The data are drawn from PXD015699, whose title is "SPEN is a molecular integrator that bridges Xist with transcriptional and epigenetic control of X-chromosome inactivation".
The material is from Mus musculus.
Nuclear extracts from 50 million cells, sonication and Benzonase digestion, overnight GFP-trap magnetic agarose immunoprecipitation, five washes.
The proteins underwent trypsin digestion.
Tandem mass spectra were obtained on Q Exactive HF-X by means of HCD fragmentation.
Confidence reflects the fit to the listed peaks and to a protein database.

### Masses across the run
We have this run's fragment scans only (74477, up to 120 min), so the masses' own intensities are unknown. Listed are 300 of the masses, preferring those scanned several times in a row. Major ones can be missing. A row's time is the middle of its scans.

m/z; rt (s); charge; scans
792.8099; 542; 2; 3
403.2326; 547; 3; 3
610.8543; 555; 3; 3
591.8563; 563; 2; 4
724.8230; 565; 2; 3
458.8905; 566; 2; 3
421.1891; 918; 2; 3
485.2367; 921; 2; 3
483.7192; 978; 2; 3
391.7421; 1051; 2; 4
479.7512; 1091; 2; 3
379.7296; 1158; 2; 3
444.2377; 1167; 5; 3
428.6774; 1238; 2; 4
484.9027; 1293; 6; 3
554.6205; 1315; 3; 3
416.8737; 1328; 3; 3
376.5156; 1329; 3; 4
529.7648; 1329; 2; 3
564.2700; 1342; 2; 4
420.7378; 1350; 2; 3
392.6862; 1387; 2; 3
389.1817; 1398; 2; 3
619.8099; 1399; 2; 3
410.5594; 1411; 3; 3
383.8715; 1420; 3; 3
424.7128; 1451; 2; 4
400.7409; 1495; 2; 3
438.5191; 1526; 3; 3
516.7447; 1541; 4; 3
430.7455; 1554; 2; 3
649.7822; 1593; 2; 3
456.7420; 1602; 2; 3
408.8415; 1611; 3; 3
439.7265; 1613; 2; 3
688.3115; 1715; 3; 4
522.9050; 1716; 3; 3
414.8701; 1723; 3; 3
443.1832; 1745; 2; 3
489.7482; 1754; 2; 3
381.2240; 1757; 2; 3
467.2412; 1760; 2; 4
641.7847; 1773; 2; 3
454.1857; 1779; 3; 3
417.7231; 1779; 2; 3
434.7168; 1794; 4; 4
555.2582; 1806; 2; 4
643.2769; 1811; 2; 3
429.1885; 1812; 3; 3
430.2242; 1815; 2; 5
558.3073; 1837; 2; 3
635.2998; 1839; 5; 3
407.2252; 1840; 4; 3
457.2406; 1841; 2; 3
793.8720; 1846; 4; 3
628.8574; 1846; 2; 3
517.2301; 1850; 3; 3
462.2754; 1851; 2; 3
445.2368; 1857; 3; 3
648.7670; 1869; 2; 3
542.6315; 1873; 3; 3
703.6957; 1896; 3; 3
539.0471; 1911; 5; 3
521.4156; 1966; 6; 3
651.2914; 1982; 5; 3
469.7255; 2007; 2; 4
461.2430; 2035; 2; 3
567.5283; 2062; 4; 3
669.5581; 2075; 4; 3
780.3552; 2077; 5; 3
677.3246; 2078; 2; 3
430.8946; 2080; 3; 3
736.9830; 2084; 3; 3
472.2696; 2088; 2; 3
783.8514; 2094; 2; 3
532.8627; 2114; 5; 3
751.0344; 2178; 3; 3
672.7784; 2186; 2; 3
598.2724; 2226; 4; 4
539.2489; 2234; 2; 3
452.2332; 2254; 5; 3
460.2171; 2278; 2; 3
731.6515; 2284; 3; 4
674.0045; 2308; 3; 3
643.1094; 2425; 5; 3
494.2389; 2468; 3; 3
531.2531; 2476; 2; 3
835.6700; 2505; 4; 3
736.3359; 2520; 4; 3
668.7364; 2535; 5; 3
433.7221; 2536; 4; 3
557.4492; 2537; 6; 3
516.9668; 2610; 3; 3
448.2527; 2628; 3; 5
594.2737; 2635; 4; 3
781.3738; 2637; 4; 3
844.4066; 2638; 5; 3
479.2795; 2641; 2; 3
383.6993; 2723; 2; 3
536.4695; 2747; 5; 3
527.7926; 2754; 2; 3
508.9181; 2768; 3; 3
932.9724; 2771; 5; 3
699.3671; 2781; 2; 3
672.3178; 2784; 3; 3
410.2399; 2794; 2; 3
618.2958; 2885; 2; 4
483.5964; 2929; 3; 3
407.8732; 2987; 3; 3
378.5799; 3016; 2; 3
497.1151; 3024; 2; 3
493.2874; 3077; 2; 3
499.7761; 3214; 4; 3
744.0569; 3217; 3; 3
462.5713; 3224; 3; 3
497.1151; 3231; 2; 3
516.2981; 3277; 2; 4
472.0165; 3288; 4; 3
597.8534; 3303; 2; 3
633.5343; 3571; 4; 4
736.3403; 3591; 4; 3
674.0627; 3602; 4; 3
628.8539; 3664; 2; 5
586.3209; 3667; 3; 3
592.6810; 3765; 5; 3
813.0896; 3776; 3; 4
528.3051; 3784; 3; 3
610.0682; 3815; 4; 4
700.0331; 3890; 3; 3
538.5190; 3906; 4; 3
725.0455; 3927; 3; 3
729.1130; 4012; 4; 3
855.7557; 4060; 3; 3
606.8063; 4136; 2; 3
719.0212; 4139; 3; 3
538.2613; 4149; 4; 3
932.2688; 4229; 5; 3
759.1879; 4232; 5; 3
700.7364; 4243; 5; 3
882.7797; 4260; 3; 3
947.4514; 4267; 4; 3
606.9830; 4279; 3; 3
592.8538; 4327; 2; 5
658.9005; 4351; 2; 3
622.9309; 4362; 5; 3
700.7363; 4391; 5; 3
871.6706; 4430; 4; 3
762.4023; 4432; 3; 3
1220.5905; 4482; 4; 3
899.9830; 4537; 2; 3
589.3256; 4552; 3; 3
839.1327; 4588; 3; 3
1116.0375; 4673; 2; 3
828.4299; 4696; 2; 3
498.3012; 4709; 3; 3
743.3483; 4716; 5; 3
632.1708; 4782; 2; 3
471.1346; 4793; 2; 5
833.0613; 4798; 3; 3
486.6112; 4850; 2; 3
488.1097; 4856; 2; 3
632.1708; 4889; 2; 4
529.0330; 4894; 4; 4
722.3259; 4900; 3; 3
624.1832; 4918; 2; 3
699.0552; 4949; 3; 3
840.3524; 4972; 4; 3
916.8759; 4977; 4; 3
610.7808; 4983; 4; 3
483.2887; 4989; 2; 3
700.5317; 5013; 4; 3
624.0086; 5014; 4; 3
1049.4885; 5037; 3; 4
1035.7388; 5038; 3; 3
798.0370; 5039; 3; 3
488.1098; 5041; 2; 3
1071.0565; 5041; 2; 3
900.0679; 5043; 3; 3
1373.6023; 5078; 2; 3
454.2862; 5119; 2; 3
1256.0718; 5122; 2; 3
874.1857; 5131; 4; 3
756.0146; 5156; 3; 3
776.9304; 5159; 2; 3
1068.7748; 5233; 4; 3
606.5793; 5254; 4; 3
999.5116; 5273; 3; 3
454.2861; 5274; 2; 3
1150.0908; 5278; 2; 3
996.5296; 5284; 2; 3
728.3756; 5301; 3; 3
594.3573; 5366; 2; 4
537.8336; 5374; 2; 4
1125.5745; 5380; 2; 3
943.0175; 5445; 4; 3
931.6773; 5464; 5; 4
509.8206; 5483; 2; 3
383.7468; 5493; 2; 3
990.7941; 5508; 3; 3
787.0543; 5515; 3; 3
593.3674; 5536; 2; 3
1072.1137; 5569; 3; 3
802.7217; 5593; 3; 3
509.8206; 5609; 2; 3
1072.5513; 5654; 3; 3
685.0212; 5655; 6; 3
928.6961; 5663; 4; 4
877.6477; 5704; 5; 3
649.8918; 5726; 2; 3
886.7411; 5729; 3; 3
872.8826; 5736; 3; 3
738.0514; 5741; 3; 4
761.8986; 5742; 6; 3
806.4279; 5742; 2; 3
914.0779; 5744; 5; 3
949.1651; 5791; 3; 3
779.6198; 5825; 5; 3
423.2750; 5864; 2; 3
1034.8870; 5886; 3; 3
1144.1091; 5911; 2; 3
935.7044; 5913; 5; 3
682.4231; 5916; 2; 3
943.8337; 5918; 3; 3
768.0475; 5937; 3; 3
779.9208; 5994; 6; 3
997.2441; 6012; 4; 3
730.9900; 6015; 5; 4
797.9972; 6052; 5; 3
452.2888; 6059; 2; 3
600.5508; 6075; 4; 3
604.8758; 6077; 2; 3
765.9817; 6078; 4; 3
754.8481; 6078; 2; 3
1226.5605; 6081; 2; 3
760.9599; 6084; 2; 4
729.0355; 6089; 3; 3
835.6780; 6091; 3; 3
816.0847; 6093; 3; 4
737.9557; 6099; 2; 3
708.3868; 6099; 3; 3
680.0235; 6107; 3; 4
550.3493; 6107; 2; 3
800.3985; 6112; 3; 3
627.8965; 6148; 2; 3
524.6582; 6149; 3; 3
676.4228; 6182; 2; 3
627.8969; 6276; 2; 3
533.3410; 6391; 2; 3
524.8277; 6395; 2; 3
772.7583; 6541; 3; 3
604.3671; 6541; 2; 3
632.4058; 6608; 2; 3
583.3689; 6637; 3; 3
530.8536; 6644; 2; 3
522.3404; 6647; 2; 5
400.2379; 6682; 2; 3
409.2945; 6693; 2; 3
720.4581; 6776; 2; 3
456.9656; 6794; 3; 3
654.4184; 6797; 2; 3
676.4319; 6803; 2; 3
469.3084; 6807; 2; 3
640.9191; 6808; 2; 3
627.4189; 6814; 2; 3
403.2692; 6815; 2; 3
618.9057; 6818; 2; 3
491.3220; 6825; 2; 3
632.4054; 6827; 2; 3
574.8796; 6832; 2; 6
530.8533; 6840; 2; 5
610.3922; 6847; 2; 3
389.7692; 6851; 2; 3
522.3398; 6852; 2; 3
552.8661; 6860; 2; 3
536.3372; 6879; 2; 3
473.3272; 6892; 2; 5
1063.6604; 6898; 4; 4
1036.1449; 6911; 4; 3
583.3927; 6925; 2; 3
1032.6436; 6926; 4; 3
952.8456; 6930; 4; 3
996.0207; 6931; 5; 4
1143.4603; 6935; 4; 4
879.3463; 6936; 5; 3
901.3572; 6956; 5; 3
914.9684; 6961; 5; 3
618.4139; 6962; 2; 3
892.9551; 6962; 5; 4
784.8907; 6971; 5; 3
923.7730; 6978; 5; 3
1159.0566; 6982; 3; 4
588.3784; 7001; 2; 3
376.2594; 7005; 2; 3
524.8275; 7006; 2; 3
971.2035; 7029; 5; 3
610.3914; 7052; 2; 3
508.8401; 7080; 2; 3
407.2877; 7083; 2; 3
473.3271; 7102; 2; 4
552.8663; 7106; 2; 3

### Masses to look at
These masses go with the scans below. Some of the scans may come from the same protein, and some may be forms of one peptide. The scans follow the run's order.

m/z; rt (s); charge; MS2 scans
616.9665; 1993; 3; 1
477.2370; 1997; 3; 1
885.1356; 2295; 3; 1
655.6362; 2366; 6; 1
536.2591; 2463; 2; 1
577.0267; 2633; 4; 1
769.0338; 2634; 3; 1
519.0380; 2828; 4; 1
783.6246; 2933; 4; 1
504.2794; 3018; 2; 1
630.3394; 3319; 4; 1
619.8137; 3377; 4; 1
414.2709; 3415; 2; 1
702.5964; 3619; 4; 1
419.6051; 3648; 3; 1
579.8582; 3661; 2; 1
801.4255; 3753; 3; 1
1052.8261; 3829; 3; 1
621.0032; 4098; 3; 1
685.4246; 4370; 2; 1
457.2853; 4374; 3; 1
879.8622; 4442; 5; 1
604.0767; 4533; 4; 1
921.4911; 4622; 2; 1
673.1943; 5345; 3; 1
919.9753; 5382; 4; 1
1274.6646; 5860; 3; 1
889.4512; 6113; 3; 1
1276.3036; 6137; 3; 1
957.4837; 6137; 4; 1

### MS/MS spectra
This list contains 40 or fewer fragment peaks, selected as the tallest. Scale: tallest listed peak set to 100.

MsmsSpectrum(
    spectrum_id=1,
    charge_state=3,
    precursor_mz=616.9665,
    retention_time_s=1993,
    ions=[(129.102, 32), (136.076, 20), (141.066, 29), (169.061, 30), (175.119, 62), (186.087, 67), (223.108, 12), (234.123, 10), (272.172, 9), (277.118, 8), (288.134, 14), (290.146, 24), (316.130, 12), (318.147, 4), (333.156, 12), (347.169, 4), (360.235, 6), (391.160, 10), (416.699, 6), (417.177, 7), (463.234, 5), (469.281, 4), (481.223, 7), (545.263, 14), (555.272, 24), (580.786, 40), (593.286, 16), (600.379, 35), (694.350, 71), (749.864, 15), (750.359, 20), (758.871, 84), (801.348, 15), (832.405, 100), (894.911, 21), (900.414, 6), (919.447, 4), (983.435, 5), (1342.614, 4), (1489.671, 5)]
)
Peak identities: 175.119: y1 +R, 290.146: y2 +D, 416.699: y6(2+), 481.223: y7(2+) +E, 545.263: y8(2+) +K, 580.786: y9(2+) +A, 694.350: y11(2+) +NL, 758.871: y12(2+) +E, 555.272: y13(3+) +F, 593.286: y14(3+) +N, 186.087: b2 +AN, 333.156: b3 +F, 749.864: y12-18(2+), 750.359: y12-17(2+), 169.061: b2-17, 316.130: b3-17, 277.118: internal-FE, 391.160: internal-NFE
Putative IDs:
#1 ANFENLAKEREQEDR (very high)

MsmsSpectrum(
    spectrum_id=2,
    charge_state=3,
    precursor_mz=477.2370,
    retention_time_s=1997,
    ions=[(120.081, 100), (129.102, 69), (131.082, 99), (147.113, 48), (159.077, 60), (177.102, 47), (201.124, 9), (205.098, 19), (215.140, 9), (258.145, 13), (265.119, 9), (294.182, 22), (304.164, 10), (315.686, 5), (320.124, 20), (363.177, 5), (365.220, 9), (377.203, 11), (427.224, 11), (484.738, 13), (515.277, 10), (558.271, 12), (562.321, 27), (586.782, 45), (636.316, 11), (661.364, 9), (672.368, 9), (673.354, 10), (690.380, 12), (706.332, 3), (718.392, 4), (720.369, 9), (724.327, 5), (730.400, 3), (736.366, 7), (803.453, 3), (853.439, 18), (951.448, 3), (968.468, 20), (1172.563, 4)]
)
Peak identities: 147.113: y1 +K, 377.203: y3 +TE, 562.321: y5 +GK, 690.380: y6 +Q, 853.439: y7 +Y, 427.224: y7(2+), 968.468: y8 +D, 484.738: y8(2+), 558.271: y9(2+) +F, 1172.563: y10 +G, 586.782: y10(2+), 636.316: y11(2+) +V, 159.077: b2 +SA, 258.145: b3 +V, 129.102: y1-18, 672.368: y6-18, 673.354: y6-17, 951.448: y8-17, 131.082: a2, 177.102: internal-GF-28, 205.098: internal-GF, 304.164: internal-VGF, 320.124: internal-GFD, 120.081: F immonium
Putative IDs:
#1 SAVGFDYQGKTEK (very high)

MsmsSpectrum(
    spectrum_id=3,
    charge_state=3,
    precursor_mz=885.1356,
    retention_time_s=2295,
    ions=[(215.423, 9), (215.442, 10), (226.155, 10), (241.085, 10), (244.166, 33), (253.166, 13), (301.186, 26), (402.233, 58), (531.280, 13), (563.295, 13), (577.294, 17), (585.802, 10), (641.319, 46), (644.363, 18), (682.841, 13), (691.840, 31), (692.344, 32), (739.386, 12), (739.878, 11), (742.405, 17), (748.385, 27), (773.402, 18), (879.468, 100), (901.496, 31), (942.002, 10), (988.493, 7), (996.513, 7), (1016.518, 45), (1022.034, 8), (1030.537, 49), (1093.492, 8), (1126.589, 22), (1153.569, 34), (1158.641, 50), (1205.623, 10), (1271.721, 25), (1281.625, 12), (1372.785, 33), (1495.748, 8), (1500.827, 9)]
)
Peak identities: 244.166: y2 +PK, 301.186: y3 +G, 402.233: y4 +T, 531.280: y5 +E, 644.363: y6 +L, 773.402: y7 +E, 901.496: y8 +K, 1030.537: y9 +E, 1158.641: y10 +K, 1271.721: y11 +L, 1372.785: y12 +T, 1500.827: y13 +Q, 1016.518: b8, 1153.569: b9 +H, 577.294: b9(2+), 1281.625: b10 +Q, 641.319: b10(2+), 691.840: b11(2+) +T, 1495.748: b12 +L, 748.385: b12(2+), 1126.589: b18(2+), 1205.623: b20(2+) +TG, 226.155: y2-18, 742.405: y13-17(2+), 253.166: b2-17, 682.841: b11-18(2+), 739.386: b12-18(2+), 739.878: b12-17(2+), 996.513: b16-18(2+), 879.468: prec-17(3+), 692.344: b11(2+)+i
Putative IDs:
#1 LRENVFQEHQTLKEKELETGPK (very high)

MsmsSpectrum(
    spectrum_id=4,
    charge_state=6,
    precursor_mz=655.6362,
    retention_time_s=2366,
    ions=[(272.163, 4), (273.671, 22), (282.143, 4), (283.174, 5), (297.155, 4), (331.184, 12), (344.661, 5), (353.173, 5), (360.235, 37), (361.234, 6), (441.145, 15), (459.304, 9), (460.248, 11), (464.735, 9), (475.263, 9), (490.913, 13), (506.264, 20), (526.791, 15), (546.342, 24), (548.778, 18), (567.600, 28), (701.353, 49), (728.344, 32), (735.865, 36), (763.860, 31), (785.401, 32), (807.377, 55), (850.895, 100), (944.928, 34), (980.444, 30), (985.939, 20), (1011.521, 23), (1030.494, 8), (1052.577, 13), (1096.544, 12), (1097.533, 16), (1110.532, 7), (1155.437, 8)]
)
Peak identities: nothing assigned
Putative IDs: unassigned

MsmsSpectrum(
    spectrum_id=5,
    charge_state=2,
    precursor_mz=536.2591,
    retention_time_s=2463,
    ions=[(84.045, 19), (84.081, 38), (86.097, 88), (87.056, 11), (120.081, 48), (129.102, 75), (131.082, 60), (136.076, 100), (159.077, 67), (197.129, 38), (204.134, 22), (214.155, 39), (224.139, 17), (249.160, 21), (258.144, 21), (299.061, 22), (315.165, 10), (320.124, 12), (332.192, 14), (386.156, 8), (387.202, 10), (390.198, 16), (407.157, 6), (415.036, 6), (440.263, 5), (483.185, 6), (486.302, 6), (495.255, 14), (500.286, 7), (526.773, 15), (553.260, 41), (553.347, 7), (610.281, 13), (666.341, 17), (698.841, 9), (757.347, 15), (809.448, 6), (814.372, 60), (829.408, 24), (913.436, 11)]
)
Compared with scan 2, this peptide measures about 358.19 Da lighter. The peaks in common include that scan's b2 and b3. Shifted by that mass: scan 2's y5 to 204.134 (y2 here), y6 to 332.192 (y3 here), y7 to 495.255 (y4 here), y8 to 610.281 (y5 here), y10 to 814.372 (y7 here).
Peak identities: 204.134: y2 +GK, 332.192: y3 +Q, 495.255: y4 +Y, 610.281: y5 +D, 757.347: y6 +F, 814.372: y7 +G, 913.436: y8 +V, 159.077: b2 +SA, 258.144: b3 +V, 315.165: b4 +G, 129.102: y1-18, 131.082: a2, 320.124: internal-GFD, 407.157: internal-DYQ, 483.185: internal-GFDY, 84.045: Q-17 immonium, 84.081: K-17 immonium, 120.081: F immonium, 136.076: Y immonium
Putative IDs:
#1 SAVGFDYQGK (very high)

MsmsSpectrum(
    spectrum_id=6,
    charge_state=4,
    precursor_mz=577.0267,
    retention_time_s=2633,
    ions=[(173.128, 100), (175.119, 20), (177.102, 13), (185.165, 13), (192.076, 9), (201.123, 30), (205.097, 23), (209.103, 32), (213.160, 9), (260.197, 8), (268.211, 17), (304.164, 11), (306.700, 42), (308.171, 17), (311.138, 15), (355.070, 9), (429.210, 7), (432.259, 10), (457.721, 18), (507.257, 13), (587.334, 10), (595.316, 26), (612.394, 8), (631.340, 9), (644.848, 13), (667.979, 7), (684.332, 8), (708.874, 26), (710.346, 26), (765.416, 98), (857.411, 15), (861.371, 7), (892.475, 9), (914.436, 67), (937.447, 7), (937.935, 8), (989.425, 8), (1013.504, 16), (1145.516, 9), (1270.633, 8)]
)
Peak identities: 175.119: y1 +R, 432.259: y3 +KE, 595.316: y4 +Y, 710.346: y5 +D, 857.411: y6 +F, 429.210: y6(2+), 914.436: y7 +G, 457.721: y7(2+), 1013.504: y8 +V, 507.257: y8(2+), 937.447: y16(2+), 205.097: b2 +FG, 304.164: b3 +V, 667.979: b18(3+), 177.102: a2
Putative IDs:
#1 FGVQSERQDSSAVGFDYKER (very high)

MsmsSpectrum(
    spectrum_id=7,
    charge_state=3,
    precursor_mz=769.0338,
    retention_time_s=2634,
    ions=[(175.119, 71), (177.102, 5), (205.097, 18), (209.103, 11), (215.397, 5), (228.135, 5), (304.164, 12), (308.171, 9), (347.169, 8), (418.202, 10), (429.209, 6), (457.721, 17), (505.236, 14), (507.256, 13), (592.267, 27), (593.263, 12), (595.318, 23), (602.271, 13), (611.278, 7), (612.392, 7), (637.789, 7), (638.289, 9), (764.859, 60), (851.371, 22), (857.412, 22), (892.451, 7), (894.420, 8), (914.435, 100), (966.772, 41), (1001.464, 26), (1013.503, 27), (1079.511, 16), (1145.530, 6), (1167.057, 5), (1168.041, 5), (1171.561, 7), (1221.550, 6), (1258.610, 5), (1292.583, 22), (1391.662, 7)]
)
Same neutral mass as scan 6, at another charge and at about the same time. Shared peaks include that scan's y1, y4, y6, y6(2+), y7, y7(2+), y8 and y8(2+).
Peak identities: 175.119: y1 +R, 595.318: y4 +YKE, 857.412: y6 +FD, 429.209: y6(2+), 914.435: y7 +G, 457.721: y7(2+), 1013.503: y8 +V, 507.256: y8(2+), 1171.561: y10 +SA, 1258.610: y11 +S, 1079.511: y19(2+), 205.097: b2 +FG, 304.164: b3 +V, 1221.550: b11, 611.278: b11(2+), 1292.583: b12 +A, 1391.662: b13 +V, 1001.464: b18(2+), 602.271: b11-18(2+), 637.789: b12-18(2+), 638.289: b12-17(2+), 177.102: a2, 228.135: internal-VQ
Putative IDs:
#1 FGVQSERQDSSAVGFDYKER (very high)

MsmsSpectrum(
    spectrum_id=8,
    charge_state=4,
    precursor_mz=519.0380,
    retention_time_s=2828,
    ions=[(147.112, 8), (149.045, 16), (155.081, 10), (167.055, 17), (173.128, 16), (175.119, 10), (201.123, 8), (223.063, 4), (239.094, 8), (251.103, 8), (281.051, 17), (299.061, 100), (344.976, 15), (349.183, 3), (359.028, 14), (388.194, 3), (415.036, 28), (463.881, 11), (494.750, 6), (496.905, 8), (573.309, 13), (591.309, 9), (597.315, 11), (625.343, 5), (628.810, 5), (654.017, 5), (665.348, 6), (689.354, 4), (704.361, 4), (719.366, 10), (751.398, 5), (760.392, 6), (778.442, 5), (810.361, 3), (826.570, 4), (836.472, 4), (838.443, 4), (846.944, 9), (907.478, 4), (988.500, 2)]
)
Peak identities: 175.119: y1 +R, 349.183: y3 +SS, 591.309: y5 +LE, 719.366: y6 +Q, 654.017: y17(3+), 201.123: b2 +LS, 988.500: y9-17, 173.128: a2
Putative IDs:
#1 LSLILRNEEASKQLESSR (high)

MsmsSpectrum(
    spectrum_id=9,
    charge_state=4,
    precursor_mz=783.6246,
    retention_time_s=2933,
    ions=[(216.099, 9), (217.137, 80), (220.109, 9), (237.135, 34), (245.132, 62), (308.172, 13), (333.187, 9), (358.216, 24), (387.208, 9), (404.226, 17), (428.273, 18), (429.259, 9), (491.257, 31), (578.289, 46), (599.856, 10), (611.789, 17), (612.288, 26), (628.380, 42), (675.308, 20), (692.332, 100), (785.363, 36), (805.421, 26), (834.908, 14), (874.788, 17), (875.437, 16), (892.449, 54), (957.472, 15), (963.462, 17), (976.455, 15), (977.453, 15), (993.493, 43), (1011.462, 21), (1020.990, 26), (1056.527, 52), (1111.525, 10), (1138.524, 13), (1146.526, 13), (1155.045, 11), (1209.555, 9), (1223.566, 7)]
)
Peak identities: 333.187: y3 +TGR, 404.226: y4 +A, 491.257: y5 +S, 578.289: y6 +S, 692.332: y7 +N, 805.421: y8 +L, 892.449: y9 +S, 993.493: y10 +T, 245.132: b2 +ML, 358.216: b3 +L, 675.308: y7-17, 1011.462: b21-18(2+), 1111.525: b23-18(2+), 217.137: a2, 216.099: internal-AGS
Putative IDs:
#1 MLLAAGSAAAGNNHRDDDTASVTSLNSSATGR (high)

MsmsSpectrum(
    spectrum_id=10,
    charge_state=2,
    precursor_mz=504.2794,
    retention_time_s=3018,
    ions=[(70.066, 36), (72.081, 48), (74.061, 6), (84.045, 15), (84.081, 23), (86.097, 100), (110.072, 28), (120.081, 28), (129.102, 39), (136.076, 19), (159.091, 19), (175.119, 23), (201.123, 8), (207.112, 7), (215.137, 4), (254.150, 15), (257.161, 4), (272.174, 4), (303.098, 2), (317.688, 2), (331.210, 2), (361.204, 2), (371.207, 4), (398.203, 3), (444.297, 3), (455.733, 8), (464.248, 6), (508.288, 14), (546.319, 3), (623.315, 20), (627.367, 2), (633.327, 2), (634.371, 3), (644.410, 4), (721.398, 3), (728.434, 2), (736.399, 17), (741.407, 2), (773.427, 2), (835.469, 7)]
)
Peak identities: 175.119: y1 +R, 508.288: y4 +AYV, 623.315: y5 +D, 736.399: y6 +I, 835.469: y7 +V, 257.161: y2-17, 254.150: b3-18, 201.123: internal-TV, 72.081: V immonium, 74.061: T immonium, 86.097: L/I immonium, 136.076: Y immonium
Putative IDs:
#1 ATVIDAYVR (high)

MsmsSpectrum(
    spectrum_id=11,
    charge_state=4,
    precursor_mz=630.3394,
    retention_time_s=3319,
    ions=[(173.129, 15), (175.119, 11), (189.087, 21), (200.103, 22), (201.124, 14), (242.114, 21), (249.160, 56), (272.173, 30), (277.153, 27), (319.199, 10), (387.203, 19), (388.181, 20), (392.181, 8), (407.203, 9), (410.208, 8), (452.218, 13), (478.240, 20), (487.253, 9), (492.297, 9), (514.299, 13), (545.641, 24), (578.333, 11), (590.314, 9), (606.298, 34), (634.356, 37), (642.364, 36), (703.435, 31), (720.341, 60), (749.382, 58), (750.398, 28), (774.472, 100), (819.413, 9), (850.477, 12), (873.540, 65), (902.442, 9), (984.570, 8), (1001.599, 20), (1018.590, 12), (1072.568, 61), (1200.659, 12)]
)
Peak identities: 590.314: y5, 1072.568: y10, 1200.659: y11 +K, 850.477: y15(2+), 407.203: b3 +RSY, 478.240: b4 +A, 606.298: b5 +Q, 720.341: b6 +N, 819.413: b7 +V, 410.208: b7(2+), 902.442: b8-18, 452.218: b8-17(2+), 242.114: internal-PSG, 387.203: internal-TVW
Putative IDs:
#1 RSYAQNVTVWIKPSGLQTDVQK (high)
Probably mixed in: STAQVAASLLATK, charge 2, m/z 630.86; its peaks: 189.087: b2, 319.199: y3, 388.181: b4, 487.253: b5, 703.435: y7, 774.472: y8, 873.540: y9, 1001.599: y10

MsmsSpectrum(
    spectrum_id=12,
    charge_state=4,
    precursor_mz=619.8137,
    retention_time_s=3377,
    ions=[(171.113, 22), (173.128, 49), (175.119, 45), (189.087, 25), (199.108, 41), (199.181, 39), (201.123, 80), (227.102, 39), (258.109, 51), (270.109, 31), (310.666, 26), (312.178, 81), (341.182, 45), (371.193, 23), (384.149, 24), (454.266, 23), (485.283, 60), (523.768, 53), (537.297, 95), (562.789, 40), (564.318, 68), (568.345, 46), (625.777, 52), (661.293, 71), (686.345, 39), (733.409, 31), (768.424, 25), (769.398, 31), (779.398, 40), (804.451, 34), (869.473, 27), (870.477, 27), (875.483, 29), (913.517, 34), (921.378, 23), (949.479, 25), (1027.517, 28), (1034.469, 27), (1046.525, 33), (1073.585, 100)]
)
Peak identities: 913.517: y7, 686.345: b6, 661.293: b12(2+), 769.398: b7-18
Putative IDs:
#1 RLEASETESFGNEIYTVKFQK (very low)

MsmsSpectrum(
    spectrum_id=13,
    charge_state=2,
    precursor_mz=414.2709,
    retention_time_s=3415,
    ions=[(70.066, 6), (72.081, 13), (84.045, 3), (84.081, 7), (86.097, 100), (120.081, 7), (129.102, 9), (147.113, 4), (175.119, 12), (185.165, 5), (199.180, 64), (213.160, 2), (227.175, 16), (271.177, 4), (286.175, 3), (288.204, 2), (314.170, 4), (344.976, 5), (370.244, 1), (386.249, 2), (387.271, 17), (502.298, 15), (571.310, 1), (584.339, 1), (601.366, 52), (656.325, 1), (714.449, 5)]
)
Peak identities: 175.119: y1 +R, 288.204: y2 +I, 387.271: y3 +V, 502.298: y4 +D, 601.366: y5 +V, 714.449: y6 +I, 227.175: b2 +LI, 271.177: y2-17, 370.244: y3-17, 584.339: y5-17, 199.180: a2, 185.165: internal-IV-28, 213.160: internal-IV, 314.170: internal-VDV, 72.081: V immonium, 86.097: L/I immonium
Putative IDs:
#1 LIVDVIR (very high)

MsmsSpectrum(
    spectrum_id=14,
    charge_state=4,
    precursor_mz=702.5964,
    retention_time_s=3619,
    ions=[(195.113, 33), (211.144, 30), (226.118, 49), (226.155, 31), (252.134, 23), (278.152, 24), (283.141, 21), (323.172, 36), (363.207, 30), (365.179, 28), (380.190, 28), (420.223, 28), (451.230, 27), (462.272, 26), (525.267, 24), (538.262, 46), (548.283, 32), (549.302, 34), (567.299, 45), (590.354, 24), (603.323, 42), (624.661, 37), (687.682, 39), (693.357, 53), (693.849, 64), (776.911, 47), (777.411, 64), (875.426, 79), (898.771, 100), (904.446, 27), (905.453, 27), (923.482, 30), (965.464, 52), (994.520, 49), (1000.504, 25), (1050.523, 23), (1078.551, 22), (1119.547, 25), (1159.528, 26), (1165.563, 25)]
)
Peak identities: 278.152: y2 +MK, 365.179: y3 +S, 549.302: y5 +AI, 777.411: y7 +LD, 693.357: y12(2+), 1050.523: y18(2+), 898.771: y23(3+), 1165.563: b20(2+), 875.426: y8-17
Putative IDs:
#1 IAEQEHTQEDLQHLRSDLDAISMK (high)

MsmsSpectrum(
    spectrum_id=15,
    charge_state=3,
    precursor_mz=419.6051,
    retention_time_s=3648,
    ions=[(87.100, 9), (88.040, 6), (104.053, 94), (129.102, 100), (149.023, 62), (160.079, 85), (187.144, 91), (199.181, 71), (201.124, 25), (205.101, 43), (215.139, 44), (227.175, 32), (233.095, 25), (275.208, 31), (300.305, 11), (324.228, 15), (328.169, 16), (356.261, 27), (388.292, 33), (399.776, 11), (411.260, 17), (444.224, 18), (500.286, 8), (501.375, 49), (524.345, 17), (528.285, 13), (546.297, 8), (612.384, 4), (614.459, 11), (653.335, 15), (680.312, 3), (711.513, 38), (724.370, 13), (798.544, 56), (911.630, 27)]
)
Peak identities: 275.208: y2 +KK, 388.292: y3 +L, 501.375: y4 +I, 614.459: y5 +I, 711.513: y6 +P, 356.261: y6(2+), 798.544: y7 +S, 399.776: y7(2+), 911.630: y8 +I, 233.095: b2 +MT, 546.297: b5 +LIS, 129.102: y1-18, 328.169: b3-18, 528.285: b5-18, 205.101: a2, 187.144: internal-TL-28, 199.181: internal-LI-28, 201.124: internal-IS, 215.139: internal-TL, 227.175: internal-LI, 324.228: internal-PII, 411.260: internal-LISP, 104.053: M immonium
Putative IDs:
#1 MTLISPIILKK (very high)

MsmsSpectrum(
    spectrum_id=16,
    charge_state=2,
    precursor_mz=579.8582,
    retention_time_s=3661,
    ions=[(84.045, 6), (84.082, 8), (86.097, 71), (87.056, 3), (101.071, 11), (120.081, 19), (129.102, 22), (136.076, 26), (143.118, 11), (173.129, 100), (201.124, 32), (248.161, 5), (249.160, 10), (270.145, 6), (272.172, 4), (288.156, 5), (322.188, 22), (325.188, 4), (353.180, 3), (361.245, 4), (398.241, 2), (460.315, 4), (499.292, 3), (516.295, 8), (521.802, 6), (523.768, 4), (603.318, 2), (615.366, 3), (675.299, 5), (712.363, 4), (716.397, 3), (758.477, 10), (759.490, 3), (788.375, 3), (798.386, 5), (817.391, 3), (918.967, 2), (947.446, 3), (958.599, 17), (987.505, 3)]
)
Peak identities: 248.161: y2 +TK, 361.245: y3 +I, 460.315: y4 +V, 758.477: y7 +GQI, 958.599: y9 +SL, 201.124: b2 +TV, 288.156: b3 +S, 129.102: y1-18, 270.145: b3-18, 173.129: a2, 398.241: internal-GQIV, 84.045: Q-17 immonium, 84.082: K-17 immonium, 86.097: L/I immonium, 101.071: Q immonium
Putative IDs:
#1 TVSLGQIVITK (very high)

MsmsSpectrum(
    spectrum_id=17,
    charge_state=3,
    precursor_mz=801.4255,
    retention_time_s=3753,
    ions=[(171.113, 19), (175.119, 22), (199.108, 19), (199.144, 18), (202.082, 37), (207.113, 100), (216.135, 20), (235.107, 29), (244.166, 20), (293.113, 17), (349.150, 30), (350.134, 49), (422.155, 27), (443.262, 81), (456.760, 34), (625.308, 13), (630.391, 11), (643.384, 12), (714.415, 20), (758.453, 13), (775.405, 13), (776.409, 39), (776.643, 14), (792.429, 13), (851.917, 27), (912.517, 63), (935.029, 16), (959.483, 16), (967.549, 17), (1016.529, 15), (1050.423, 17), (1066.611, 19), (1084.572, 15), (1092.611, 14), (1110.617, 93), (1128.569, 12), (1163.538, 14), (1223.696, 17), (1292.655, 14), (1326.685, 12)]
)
Peak identities: 443.262: y4, 643.384: y6 +SL, 714.415: y7 +A, 912.517: y9 +PT, 456.760: y9(2+), 1110.617: y11 +PT, 1223.696: y12 +L, 1084.572: y22(2+), 235.107: b2 +SF, 350.134: b3 +D, 1292.655: b13, 1128.569: b23(2+), 1092.611: y11-18, 207.113: a2, 171.113: internal-PT-28, 199.108: internal-PT, 216.135: internal-SK
Putative IDs:
#1 SFDANGASTLSKLPTPTASLPAQK (high)

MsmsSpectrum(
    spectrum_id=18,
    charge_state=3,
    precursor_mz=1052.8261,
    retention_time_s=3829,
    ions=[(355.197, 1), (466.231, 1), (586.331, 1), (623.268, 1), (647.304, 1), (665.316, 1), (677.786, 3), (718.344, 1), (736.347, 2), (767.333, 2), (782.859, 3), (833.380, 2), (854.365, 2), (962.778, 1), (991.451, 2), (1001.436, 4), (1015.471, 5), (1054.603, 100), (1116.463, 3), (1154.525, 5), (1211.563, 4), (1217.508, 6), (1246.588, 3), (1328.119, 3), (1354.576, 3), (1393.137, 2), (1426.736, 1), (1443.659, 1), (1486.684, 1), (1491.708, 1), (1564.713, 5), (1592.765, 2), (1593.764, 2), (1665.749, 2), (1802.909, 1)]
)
Peak identities: 767.333: y7, 854.365: y8 +S, 1001.436: y9 +F, 1116.463: y10 +D, 1217.508: y11 +T, 1354.576: y12 +H, 677.786: y12(2+), 1564.713: y14 +PL, 782.859: y14(2+), 1665.749: y15 +T, 833.380: y15(2+), 1015.471: y18(2+) +HNI, 1154.525: y20(2+) +YD, 1246.588: y22(2+) +AI, 1328.119: y23(2+) +Y, 1486.684: y26(2+) +STE, 991.451: y26(3+), 665.316: b6, 736.347: b7 +A, 1491.708: b13, 1592.765: b14 +T, 1802.909: b16 +PL, 355.197: b4-18, 647.304: b6-18, 718.344: b7-18, 1593.764: b14+i
Putative IDs:
#1 LASTEYAIYDHNITPLHTDFSGSSTERM (very high)

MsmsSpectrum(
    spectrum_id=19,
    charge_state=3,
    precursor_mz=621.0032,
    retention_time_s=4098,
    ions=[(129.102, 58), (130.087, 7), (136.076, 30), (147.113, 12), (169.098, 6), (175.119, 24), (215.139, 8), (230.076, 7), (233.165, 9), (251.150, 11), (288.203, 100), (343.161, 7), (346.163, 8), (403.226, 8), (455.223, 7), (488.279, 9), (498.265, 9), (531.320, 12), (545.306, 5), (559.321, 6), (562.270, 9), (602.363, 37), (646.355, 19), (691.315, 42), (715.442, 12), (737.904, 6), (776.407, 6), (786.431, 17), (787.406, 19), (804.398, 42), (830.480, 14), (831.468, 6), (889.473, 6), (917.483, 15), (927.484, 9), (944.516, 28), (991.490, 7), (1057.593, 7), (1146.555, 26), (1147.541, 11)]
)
Peak identities: 175.119: y1 +R, 288.203: y2 +I, 403.226: y3 +D, 531.320: y4 +K, 602.363: y5 +A, 715.442: y6 +I, 830.480: y7 +D, 944.516: y8 +N, 1057.593: y9 +I, 562.270: b4, 691.315: b5 +E, 346.163: b5(2+), 804.398: b6 +L, 917.483: b7 +I, 1146.555: b9 +ND, 787.406: b13(2+), 927.484: y8-17, 776.407: a6, 230.076: internal-ND, 343.161: internal-IND, 136.076: Y immonium
Putative IDs:
#1 NRYQELINDIAKDIR (very high)

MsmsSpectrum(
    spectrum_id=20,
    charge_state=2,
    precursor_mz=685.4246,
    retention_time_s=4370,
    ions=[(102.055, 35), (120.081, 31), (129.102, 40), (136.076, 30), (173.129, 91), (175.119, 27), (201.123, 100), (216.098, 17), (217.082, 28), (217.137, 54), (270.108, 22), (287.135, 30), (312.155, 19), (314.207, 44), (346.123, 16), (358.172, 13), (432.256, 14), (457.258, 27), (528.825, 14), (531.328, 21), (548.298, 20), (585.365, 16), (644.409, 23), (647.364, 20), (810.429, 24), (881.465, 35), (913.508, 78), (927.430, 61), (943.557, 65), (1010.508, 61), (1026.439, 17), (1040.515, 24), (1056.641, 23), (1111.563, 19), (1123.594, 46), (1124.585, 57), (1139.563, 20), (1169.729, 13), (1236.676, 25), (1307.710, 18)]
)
Peak identities: 175.119: y1 +R, 531.328: y4 +EKV, 644.409: y5 +L, 943.557: y8 +GEI, 1056.641: y9 +I, 528.825: y9(2+), 1169.729: y10 +L, 585.365: y10(2+), 201.123: b2 +SI, 314.207: b3 +L, 173.129: a2, 102.055: E immonium
Putative IDs:
#1 SILIGEILEKVR (very high)
Probably mixed in: LSEEASQALIEAYVNMRK, charge 3, m/z 684.69; its peaks: 548.298: y4, 647.364: y5, 810.429: y6, 881.465: y7, 1010.508: y8, 1123.594: y9, 1236.676: y10, 1307.710: y11

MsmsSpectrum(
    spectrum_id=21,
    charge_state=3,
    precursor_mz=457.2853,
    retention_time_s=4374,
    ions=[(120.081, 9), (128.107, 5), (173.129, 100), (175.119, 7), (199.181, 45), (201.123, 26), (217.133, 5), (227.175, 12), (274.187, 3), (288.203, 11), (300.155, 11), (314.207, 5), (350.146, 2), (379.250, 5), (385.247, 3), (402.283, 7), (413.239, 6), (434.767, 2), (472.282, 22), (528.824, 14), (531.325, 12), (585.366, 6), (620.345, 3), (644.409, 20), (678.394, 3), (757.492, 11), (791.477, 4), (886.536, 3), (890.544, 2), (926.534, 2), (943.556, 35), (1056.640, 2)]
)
The same neutral mass as scan 20, at another charge and at about the same time. Shared peaks include that scan's b3, y1, y4, y5, y8, y9, y9(2+) and y10(2+).
Peak identities: 175.119: y1 +R, 274.187: y2 +V, 402.283: y3 +K, 531.325: y4 +E, 644.409: y5 +L, 757.492: y6 +I, 379.250: y6(2+), 886.536: y7 +E, 943.556: y8 +G, 472.282: y8(2+), 1056.640: y9 +I, 528.824: y9(2+), 585.366: y10(2+) +L, 201.123: b2 +SI, 314.207: b3 +L, 434.767: y7-18(2+), 926.534: y8-17, 173.129: a2, 199.181: internal-IL-28, 227.175: internal-IL, 300.155: internal-IGE, 413.239: internal-LIGE
Putative IDs:
#1 SILIGEILEKVR (very high)

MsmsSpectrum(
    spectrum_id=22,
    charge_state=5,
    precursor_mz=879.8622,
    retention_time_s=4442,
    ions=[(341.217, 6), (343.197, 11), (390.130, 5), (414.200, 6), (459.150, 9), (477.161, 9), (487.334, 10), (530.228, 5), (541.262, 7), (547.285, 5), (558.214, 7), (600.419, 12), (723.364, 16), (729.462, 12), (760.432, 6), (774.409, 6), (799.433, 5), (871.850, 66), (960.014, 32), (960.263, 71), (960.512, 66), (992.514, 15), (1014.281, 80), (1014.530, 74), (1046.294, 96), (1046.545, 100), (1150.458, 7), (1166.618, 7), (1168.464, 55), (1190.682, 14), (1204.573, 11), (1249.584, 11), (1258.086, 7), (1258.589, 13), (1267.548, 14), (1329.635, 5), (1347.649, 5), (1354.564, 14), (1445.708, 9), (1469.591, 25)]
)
Peak identities: nothing assigned
Putative IDs: unidentified

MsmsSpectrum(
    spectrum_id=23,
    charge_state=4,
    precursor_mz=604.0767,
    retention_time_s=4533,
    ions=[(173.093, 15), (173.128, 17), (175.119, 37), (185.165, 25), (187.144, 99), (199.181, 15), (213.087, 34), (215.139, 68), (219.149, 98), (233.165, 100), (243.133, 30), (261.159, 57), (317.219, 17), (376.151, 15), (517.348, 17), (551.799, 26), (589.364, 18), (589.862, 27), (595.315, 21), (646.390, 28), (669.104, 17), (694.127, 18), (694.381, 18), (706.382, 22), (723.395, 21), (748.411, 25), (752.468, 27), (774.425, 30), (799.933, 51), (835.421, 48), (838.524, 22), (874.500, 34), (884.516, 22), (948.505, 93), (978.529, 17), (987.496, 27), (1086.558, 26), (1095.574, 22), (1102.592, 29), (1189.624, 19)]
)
Peak identities: 517.348: y4, 646.390: y5 +E, 874.500: y7 +DL, 1102.592: y9 +PM, 551.799: y9(2+), 1189.624: y10 +S, 595.315: y10(2+), 219.149: a2, 376.151: internal-PDY
Putative IDs:
#1 FVPDYYKVIVSPMDLETIRK (high)

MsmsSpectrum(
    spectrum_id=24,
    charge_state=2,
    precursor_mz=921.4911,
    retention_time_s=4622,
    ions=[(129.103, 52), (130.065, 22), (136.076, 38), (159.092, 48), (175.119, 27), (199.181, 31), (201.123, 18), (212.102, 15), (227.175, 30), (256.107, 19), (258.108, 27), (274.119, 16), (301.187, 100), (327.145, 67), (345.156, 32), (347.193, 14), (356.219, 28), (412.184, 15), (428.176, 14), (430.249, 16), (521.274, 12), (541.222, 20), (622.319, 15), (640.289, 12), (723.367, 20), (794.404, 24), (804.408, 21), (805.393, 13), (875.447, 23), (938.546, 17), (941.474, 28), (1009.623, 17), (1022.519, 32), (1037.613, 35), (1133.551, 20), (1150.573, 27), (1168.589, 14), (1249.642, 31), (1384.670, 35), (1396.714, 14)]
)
Peak identities: 227.175: b2 +LL, 356.219: b3 +E, 938.546: b8, 1037.613: b9 +V, 199.181: a2
Putative IDs:
#1 LLELQNARVPNAEEVF (high)
Probably mixed in: STGEAFVQFASQEIAEK, charge 2, m/z 921.45; its peaks: 347.193: y3, 804.408: y7, 875.447: y8, 1022.519: y9, 1150.573: y10, 1249.642: y11, 1396.714: y12

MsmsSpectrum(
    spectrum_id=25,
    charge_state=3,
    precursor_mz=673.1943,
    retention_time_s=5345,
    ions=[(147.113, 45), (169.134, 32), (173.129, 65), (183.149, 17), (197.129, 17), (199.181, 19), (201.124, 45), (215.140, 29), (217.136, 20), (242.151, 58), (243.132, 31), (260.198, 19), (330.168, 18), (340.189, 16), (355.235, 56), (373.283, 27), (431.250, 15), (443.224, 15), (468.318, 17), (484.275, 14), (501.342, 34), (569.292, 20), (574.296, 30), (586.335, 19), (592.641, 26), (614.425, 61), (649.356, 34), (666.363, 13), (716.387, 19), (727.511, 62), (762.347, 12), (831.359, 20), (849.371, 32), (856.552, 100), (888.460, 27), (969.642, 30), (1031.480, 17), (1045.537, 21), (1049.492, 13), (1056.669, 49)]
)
Peak identities: nothing assigned
Putative IDs: no confident match

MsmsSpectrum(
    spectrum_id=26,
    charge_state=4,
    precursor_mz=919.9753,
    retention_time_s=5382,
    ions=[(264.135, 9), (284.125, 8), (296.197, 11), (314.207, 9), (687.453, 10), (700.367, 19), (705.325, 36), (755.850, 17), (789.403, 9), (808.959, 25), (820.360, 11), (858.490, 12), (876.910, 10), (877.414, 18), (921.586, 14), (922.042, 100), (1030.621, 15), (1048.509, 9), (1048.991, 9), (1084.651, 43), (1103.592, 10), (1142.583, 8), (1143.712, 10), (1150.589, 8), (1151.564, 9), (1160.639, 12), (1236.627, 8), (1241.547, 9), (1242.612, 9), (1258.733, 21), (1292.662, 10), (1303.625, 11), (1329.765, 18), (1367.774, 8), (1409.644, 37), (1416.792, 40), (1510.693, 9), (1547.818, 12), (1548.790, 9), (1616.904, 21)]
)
Peak identities: 1241.547: y10, 1409.644: y12 +PA, 705.325: y12(2+), 1510.693: y13 +T, 755.850: y13(2+), 820.360: y14(2+) +E, 876.910: y15(2+) +L, 1048.509: y18(2+) +TEI, 1084.651: b9, 1367.774: b12 +PGE, 284.125: internal-PGE, 877.414: y15(2+)+i
Putative IDs:
#1 LIVDVIRFQPGETLTEILETPATNEQEAEHQR (high)

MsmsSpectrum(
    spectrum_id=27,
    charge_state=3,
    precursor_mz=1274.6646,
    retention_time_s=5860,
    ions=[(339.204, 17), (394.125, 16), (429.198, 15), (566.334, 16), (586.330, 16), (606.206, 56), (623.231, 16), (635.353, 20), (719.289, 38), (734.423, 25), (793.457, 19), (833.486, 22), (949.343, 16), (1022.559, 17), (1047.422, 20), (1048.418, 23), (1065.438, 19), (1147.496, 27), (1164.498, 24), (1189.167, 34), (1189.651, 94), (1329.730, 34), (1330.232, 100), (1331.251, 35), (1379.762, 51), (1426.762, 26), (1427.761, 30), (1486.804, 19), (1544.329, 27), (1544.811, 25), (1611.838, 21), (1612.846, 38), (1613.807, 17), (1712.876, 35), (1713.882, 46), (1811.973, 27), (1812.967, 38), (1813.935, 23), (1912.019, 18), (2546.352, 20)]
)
Peak identities: 793.457: y6, 1022.559: y8 +TQ, 1426.762: y12, 1611.838: y14 +GQ, 1712.876: y15 +T, 1811.973: y16 +V, 1189.167: y21(2+), 1329.730: y24(2+) +IPA, 623.231: b5, 1065.438: b9, 1164.498: b10 +V, 606.206: b5-17, 719.289: b6-17, 949.343: b8-17, 1047.422: b9-18, 1048.418: b9-17, 1147.496: b10-17, 339.204: internal-PIQ, 394.125: internal-YDD, 429.198: internal-DDVV, 635.353: internal-PAPIQQ, 1330.232: y24(2+)+i, 1427.761: y12+i, 1612.846: y14+i, 1713.882: y15+i, 1812.967: y16+i
Putative IDs:
#1 QTYDDIDDVVIPAPIQQVVTGQSGLFTQYNIQKK (high)

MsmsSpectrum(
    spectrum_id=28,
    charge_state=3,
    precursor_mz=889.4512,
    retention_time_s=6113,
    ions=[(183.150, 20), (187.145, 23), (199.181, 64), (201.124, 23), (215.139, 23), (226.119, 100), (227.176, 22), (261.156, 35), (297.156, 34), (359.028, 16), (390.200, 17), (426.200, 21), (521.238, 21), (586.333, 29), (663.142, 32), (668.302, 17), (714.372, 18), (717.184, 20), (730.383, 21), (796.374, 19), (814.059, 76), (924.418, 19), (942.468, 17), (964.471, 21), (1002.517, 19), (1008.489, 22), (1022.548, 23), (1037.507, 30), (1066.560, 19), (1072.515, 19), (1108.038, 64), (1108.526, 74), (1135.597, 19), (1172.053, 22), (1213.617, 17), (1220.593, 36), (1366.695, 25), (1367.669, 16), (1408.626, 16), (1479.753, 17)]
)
Peak identities: 261.156: y2 +NK, 390.200: y3 +E, 521.238: y4 +M, 668.302: y5 +F, 796.374: y6 +Q, 924.418: y7 +Q, 1037.507: y8 +L, 1366.695: y11 +SNK, 1479.753: y12 +L, 942.468: y15(2+) +FEQ, 1072.515: y17(2+) +EM, 1108.038: y18(2+) +A, 1172.053: y19(2+) +Q, 1220.593: y20(2+) +P, 814.059: y20(3+), 227.176: b2 +LL, 199.181: a2, 297.156: internal-PQA, 426.200: internal-PQAE
Putative IDs:
#1 LLPQAEMFEQLSNKLQQFMENK (very high)

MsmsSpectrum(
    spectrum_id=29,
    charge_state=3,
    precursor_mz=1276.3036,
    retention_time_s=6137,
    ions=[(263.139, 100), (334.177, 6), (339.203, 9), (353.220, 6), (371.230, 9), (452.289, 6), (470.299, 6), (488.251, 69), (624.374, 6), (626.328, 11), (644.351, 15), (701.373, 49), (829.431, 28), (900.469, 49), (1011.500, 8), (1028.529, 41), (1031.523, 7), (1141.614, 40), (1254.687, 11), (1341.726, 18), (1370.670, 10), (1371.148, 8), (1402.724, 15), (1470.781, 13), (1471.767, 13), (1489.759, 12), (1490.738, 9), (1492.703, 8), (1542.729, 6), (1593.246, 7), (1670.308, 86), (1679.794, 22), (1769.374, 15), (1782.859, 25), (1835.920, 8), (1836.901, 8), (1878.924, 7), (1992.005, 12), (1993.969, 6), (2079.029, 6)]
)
Peak identities: 263.139: y2 +PF, 334.177: y3 +A, 488.251: y5 +PG, 644.351: y6 +R, 701.373: y7 +G, 829.431: y8 +Q, 900.469: y9 +A, 1028.529: y10 +Q, 1141.614: y11 +L, 1254.687: y12 +L, 1341.726: y13 +S, 1470.781: y14 +E, 1835.920: y17 +SFM, 1542.729: y28(2+), 1593.246: y29(2+) +T, 470.299: b5, 1402.724: b14, 1489.759: b15 +S, 1878.924: b18 +PEY, 1992.005: b19 +L, 2079.029: b20 +S, 1670.308: b31(2+), 1011.500: y10-17, 339.203: b4-18, 452.289: b5-18, 624.374: b7-18, 1490.738: b28-18(2+), 371.230: internal-ASVL
Putative IDs:
#1 VASVLATTTEDTGRSPEYLSFMESLLQAQGRPGAPF (very high)

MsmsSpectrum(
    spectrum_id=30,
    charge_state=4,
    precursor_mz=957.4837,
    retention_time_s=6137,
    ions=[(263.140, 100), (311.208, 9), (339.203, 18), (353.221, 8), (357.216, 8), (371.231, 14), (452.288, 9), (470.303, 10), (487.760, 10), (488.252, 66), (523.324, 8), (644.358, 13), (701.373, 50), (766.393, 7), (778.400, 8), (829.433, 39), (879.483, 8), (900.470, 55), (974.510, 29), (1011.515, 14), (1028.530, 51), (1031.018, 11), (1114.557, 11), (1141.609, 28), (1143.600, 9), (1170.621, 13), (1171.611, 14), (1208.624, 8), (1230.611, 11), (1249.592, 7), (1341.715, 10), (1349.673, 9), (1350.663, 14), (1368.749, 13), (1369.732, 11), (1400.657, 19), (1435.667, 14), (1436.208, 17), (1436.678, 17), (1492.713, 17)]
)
Same neutral mass as scan 29, at another charge and at about the same time. The peaks in common include scan 29's y2, y5, y6, y7, y8, y9, y10 and y11.
Peak identities: 263.140: y2 +PF, 488.252: y5 +PGA, 644.358: y6 +R, 701.373: y7 +G, 829.433: y8 +Q, 900.470: y9 +A, 1028.530: y10 +Q, 1141.609: y11 +L, 357.216: b4, 470.303: b5 +L, 339.203: b4-18, 452.288: b5-18, 523.324: b6-18, 1031.018: b20-18(2+), 371.231: internal-ASVL
Putative IDs:
#1 VASVLATTTEDTGRSPEYLSFMESLLQAQGRPGAPF (high)

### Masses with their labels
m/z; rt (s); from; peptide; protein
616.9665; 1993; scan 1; ANFENLAKEREQEDR; Cttn
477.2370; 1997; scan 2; SAVGFDYQGKTEK; Cttn
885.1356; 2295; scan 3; LRENVFQEHQTLKEKELETGPK; Cttn
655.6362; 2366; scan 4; no label; -
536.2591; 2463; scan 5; SAVGFDYQGK; Cttn
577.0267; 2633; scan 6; FGVQSERQDSSAVGFDYKER; Cttn
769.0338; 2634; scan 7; FGVQSERQDSSAVGFDYKER; Cttn
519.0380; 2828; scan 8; LSLILRNEEASKQLESSR; Fmr1
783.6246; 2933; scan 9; MLLAAGSAAAGNNHRDDDTASVTSLNSSATGR; Taf1
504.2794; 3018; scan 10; ATVIDAYVR; Taf1
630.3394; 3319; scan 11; RSYAQNVTVWIKPSGLQTDVQK; Ints14
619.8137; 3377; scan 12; RLEASETESFGNEIYTVKFQK (only a guess); Rnmt, if the peptide is right
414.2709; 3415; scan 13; LIVDVIR; Iqgap1
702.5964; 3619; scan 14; IAEQEHTQEDLQHLRSDLDAISMK; Macf1
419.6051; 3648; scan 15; MTLISPIILKK; Kdm4b
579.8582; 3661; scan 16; TVSLGQIVITK; Kdm4b
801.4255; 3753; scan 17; SFDANGASTLSKLPTPTASLPAQK; Wac
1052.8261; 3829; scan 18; LASTEYAIYDHNITPLHTDFSGSSTERM; Ints14
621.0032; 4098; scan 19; NRYQELINDIAKDIR; Iqgap1
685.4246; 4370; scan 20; SILIGEILEKVR; Rnmt
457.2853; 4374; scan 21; SILIGEILEKVR; Rnmt
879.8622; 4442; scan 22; no label; -
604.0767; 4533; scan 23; FVPDYYKVIVSPMDLETIRK; Taf1
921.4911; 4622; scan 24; LLELQNARVPNAEEVF; Tars2
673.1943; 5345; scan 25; no label; -
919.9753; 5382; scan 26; LIVDVIRFQPGETLTEILETPATNEQEAEHQR; Iqgap1
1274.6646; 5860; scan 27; QTYDDIDDVVIPAPIQQVVTGQSGLFTQYNIQKK; Kdm4b
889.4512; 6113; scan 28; LLPQAEMFEQLSNKLQQFMENK; Macf1
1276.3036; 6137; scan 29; VASVLATTTEDTGRSPEYLSFMESLLQAQGRPGAPF; Kdm4b
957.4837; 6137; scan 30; VASVLATTTEDTGRSPEYLSFMESLLQAQGRPGAPF; Kdm4b

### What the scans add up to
- Scans 1, 2, 3, 5, 6 and 7: 5 peptides of Src substrate cortactin (Cttn, Q60598). These scans cover residues 58-79, 172-184, 273-292 and 352-366 of its 546 residues.
- Scans 9, 10 and 23: 3 peptides of Transcription initiation factor TFIID subunit 1 (Taf1, Q80UV9). These scans cover residues 1153-1184, 1209-1217 and 1557-1576 of its 1891 residues.
- Scans 11 and 18: 2 peptides of Integrator complex subunit 14 (Ints14, Q8R3P6). These scans cover residues 397-418 and 488-515 of its 515 residues.
- Scans 13, 19 and 26: 3 peptides of Ras GTPase-activating-like protein IQGAP1 (Iqgap1, Q9JKF1). These scans cover residues 1391-1422 and 1476-1490 of its 1657 residues.
- Scans 14 and 28: 2 peptides of Microtubule-actin cross-linking factor 1, isoforms 1/2/3/4 (Macf1, Q9QXZ0). These scans cover residues 1091-1114 and 4181-4202 of its 7354 residues.
- Scans 15, 16, 27, 29 and 30: 4 peptides of Lysine-specific demethylase 4B (Kdm4b, Q91VY5). These scans cover residues 58-91, 243-253, 906-916 and 1051-1086 of its 1086 residues.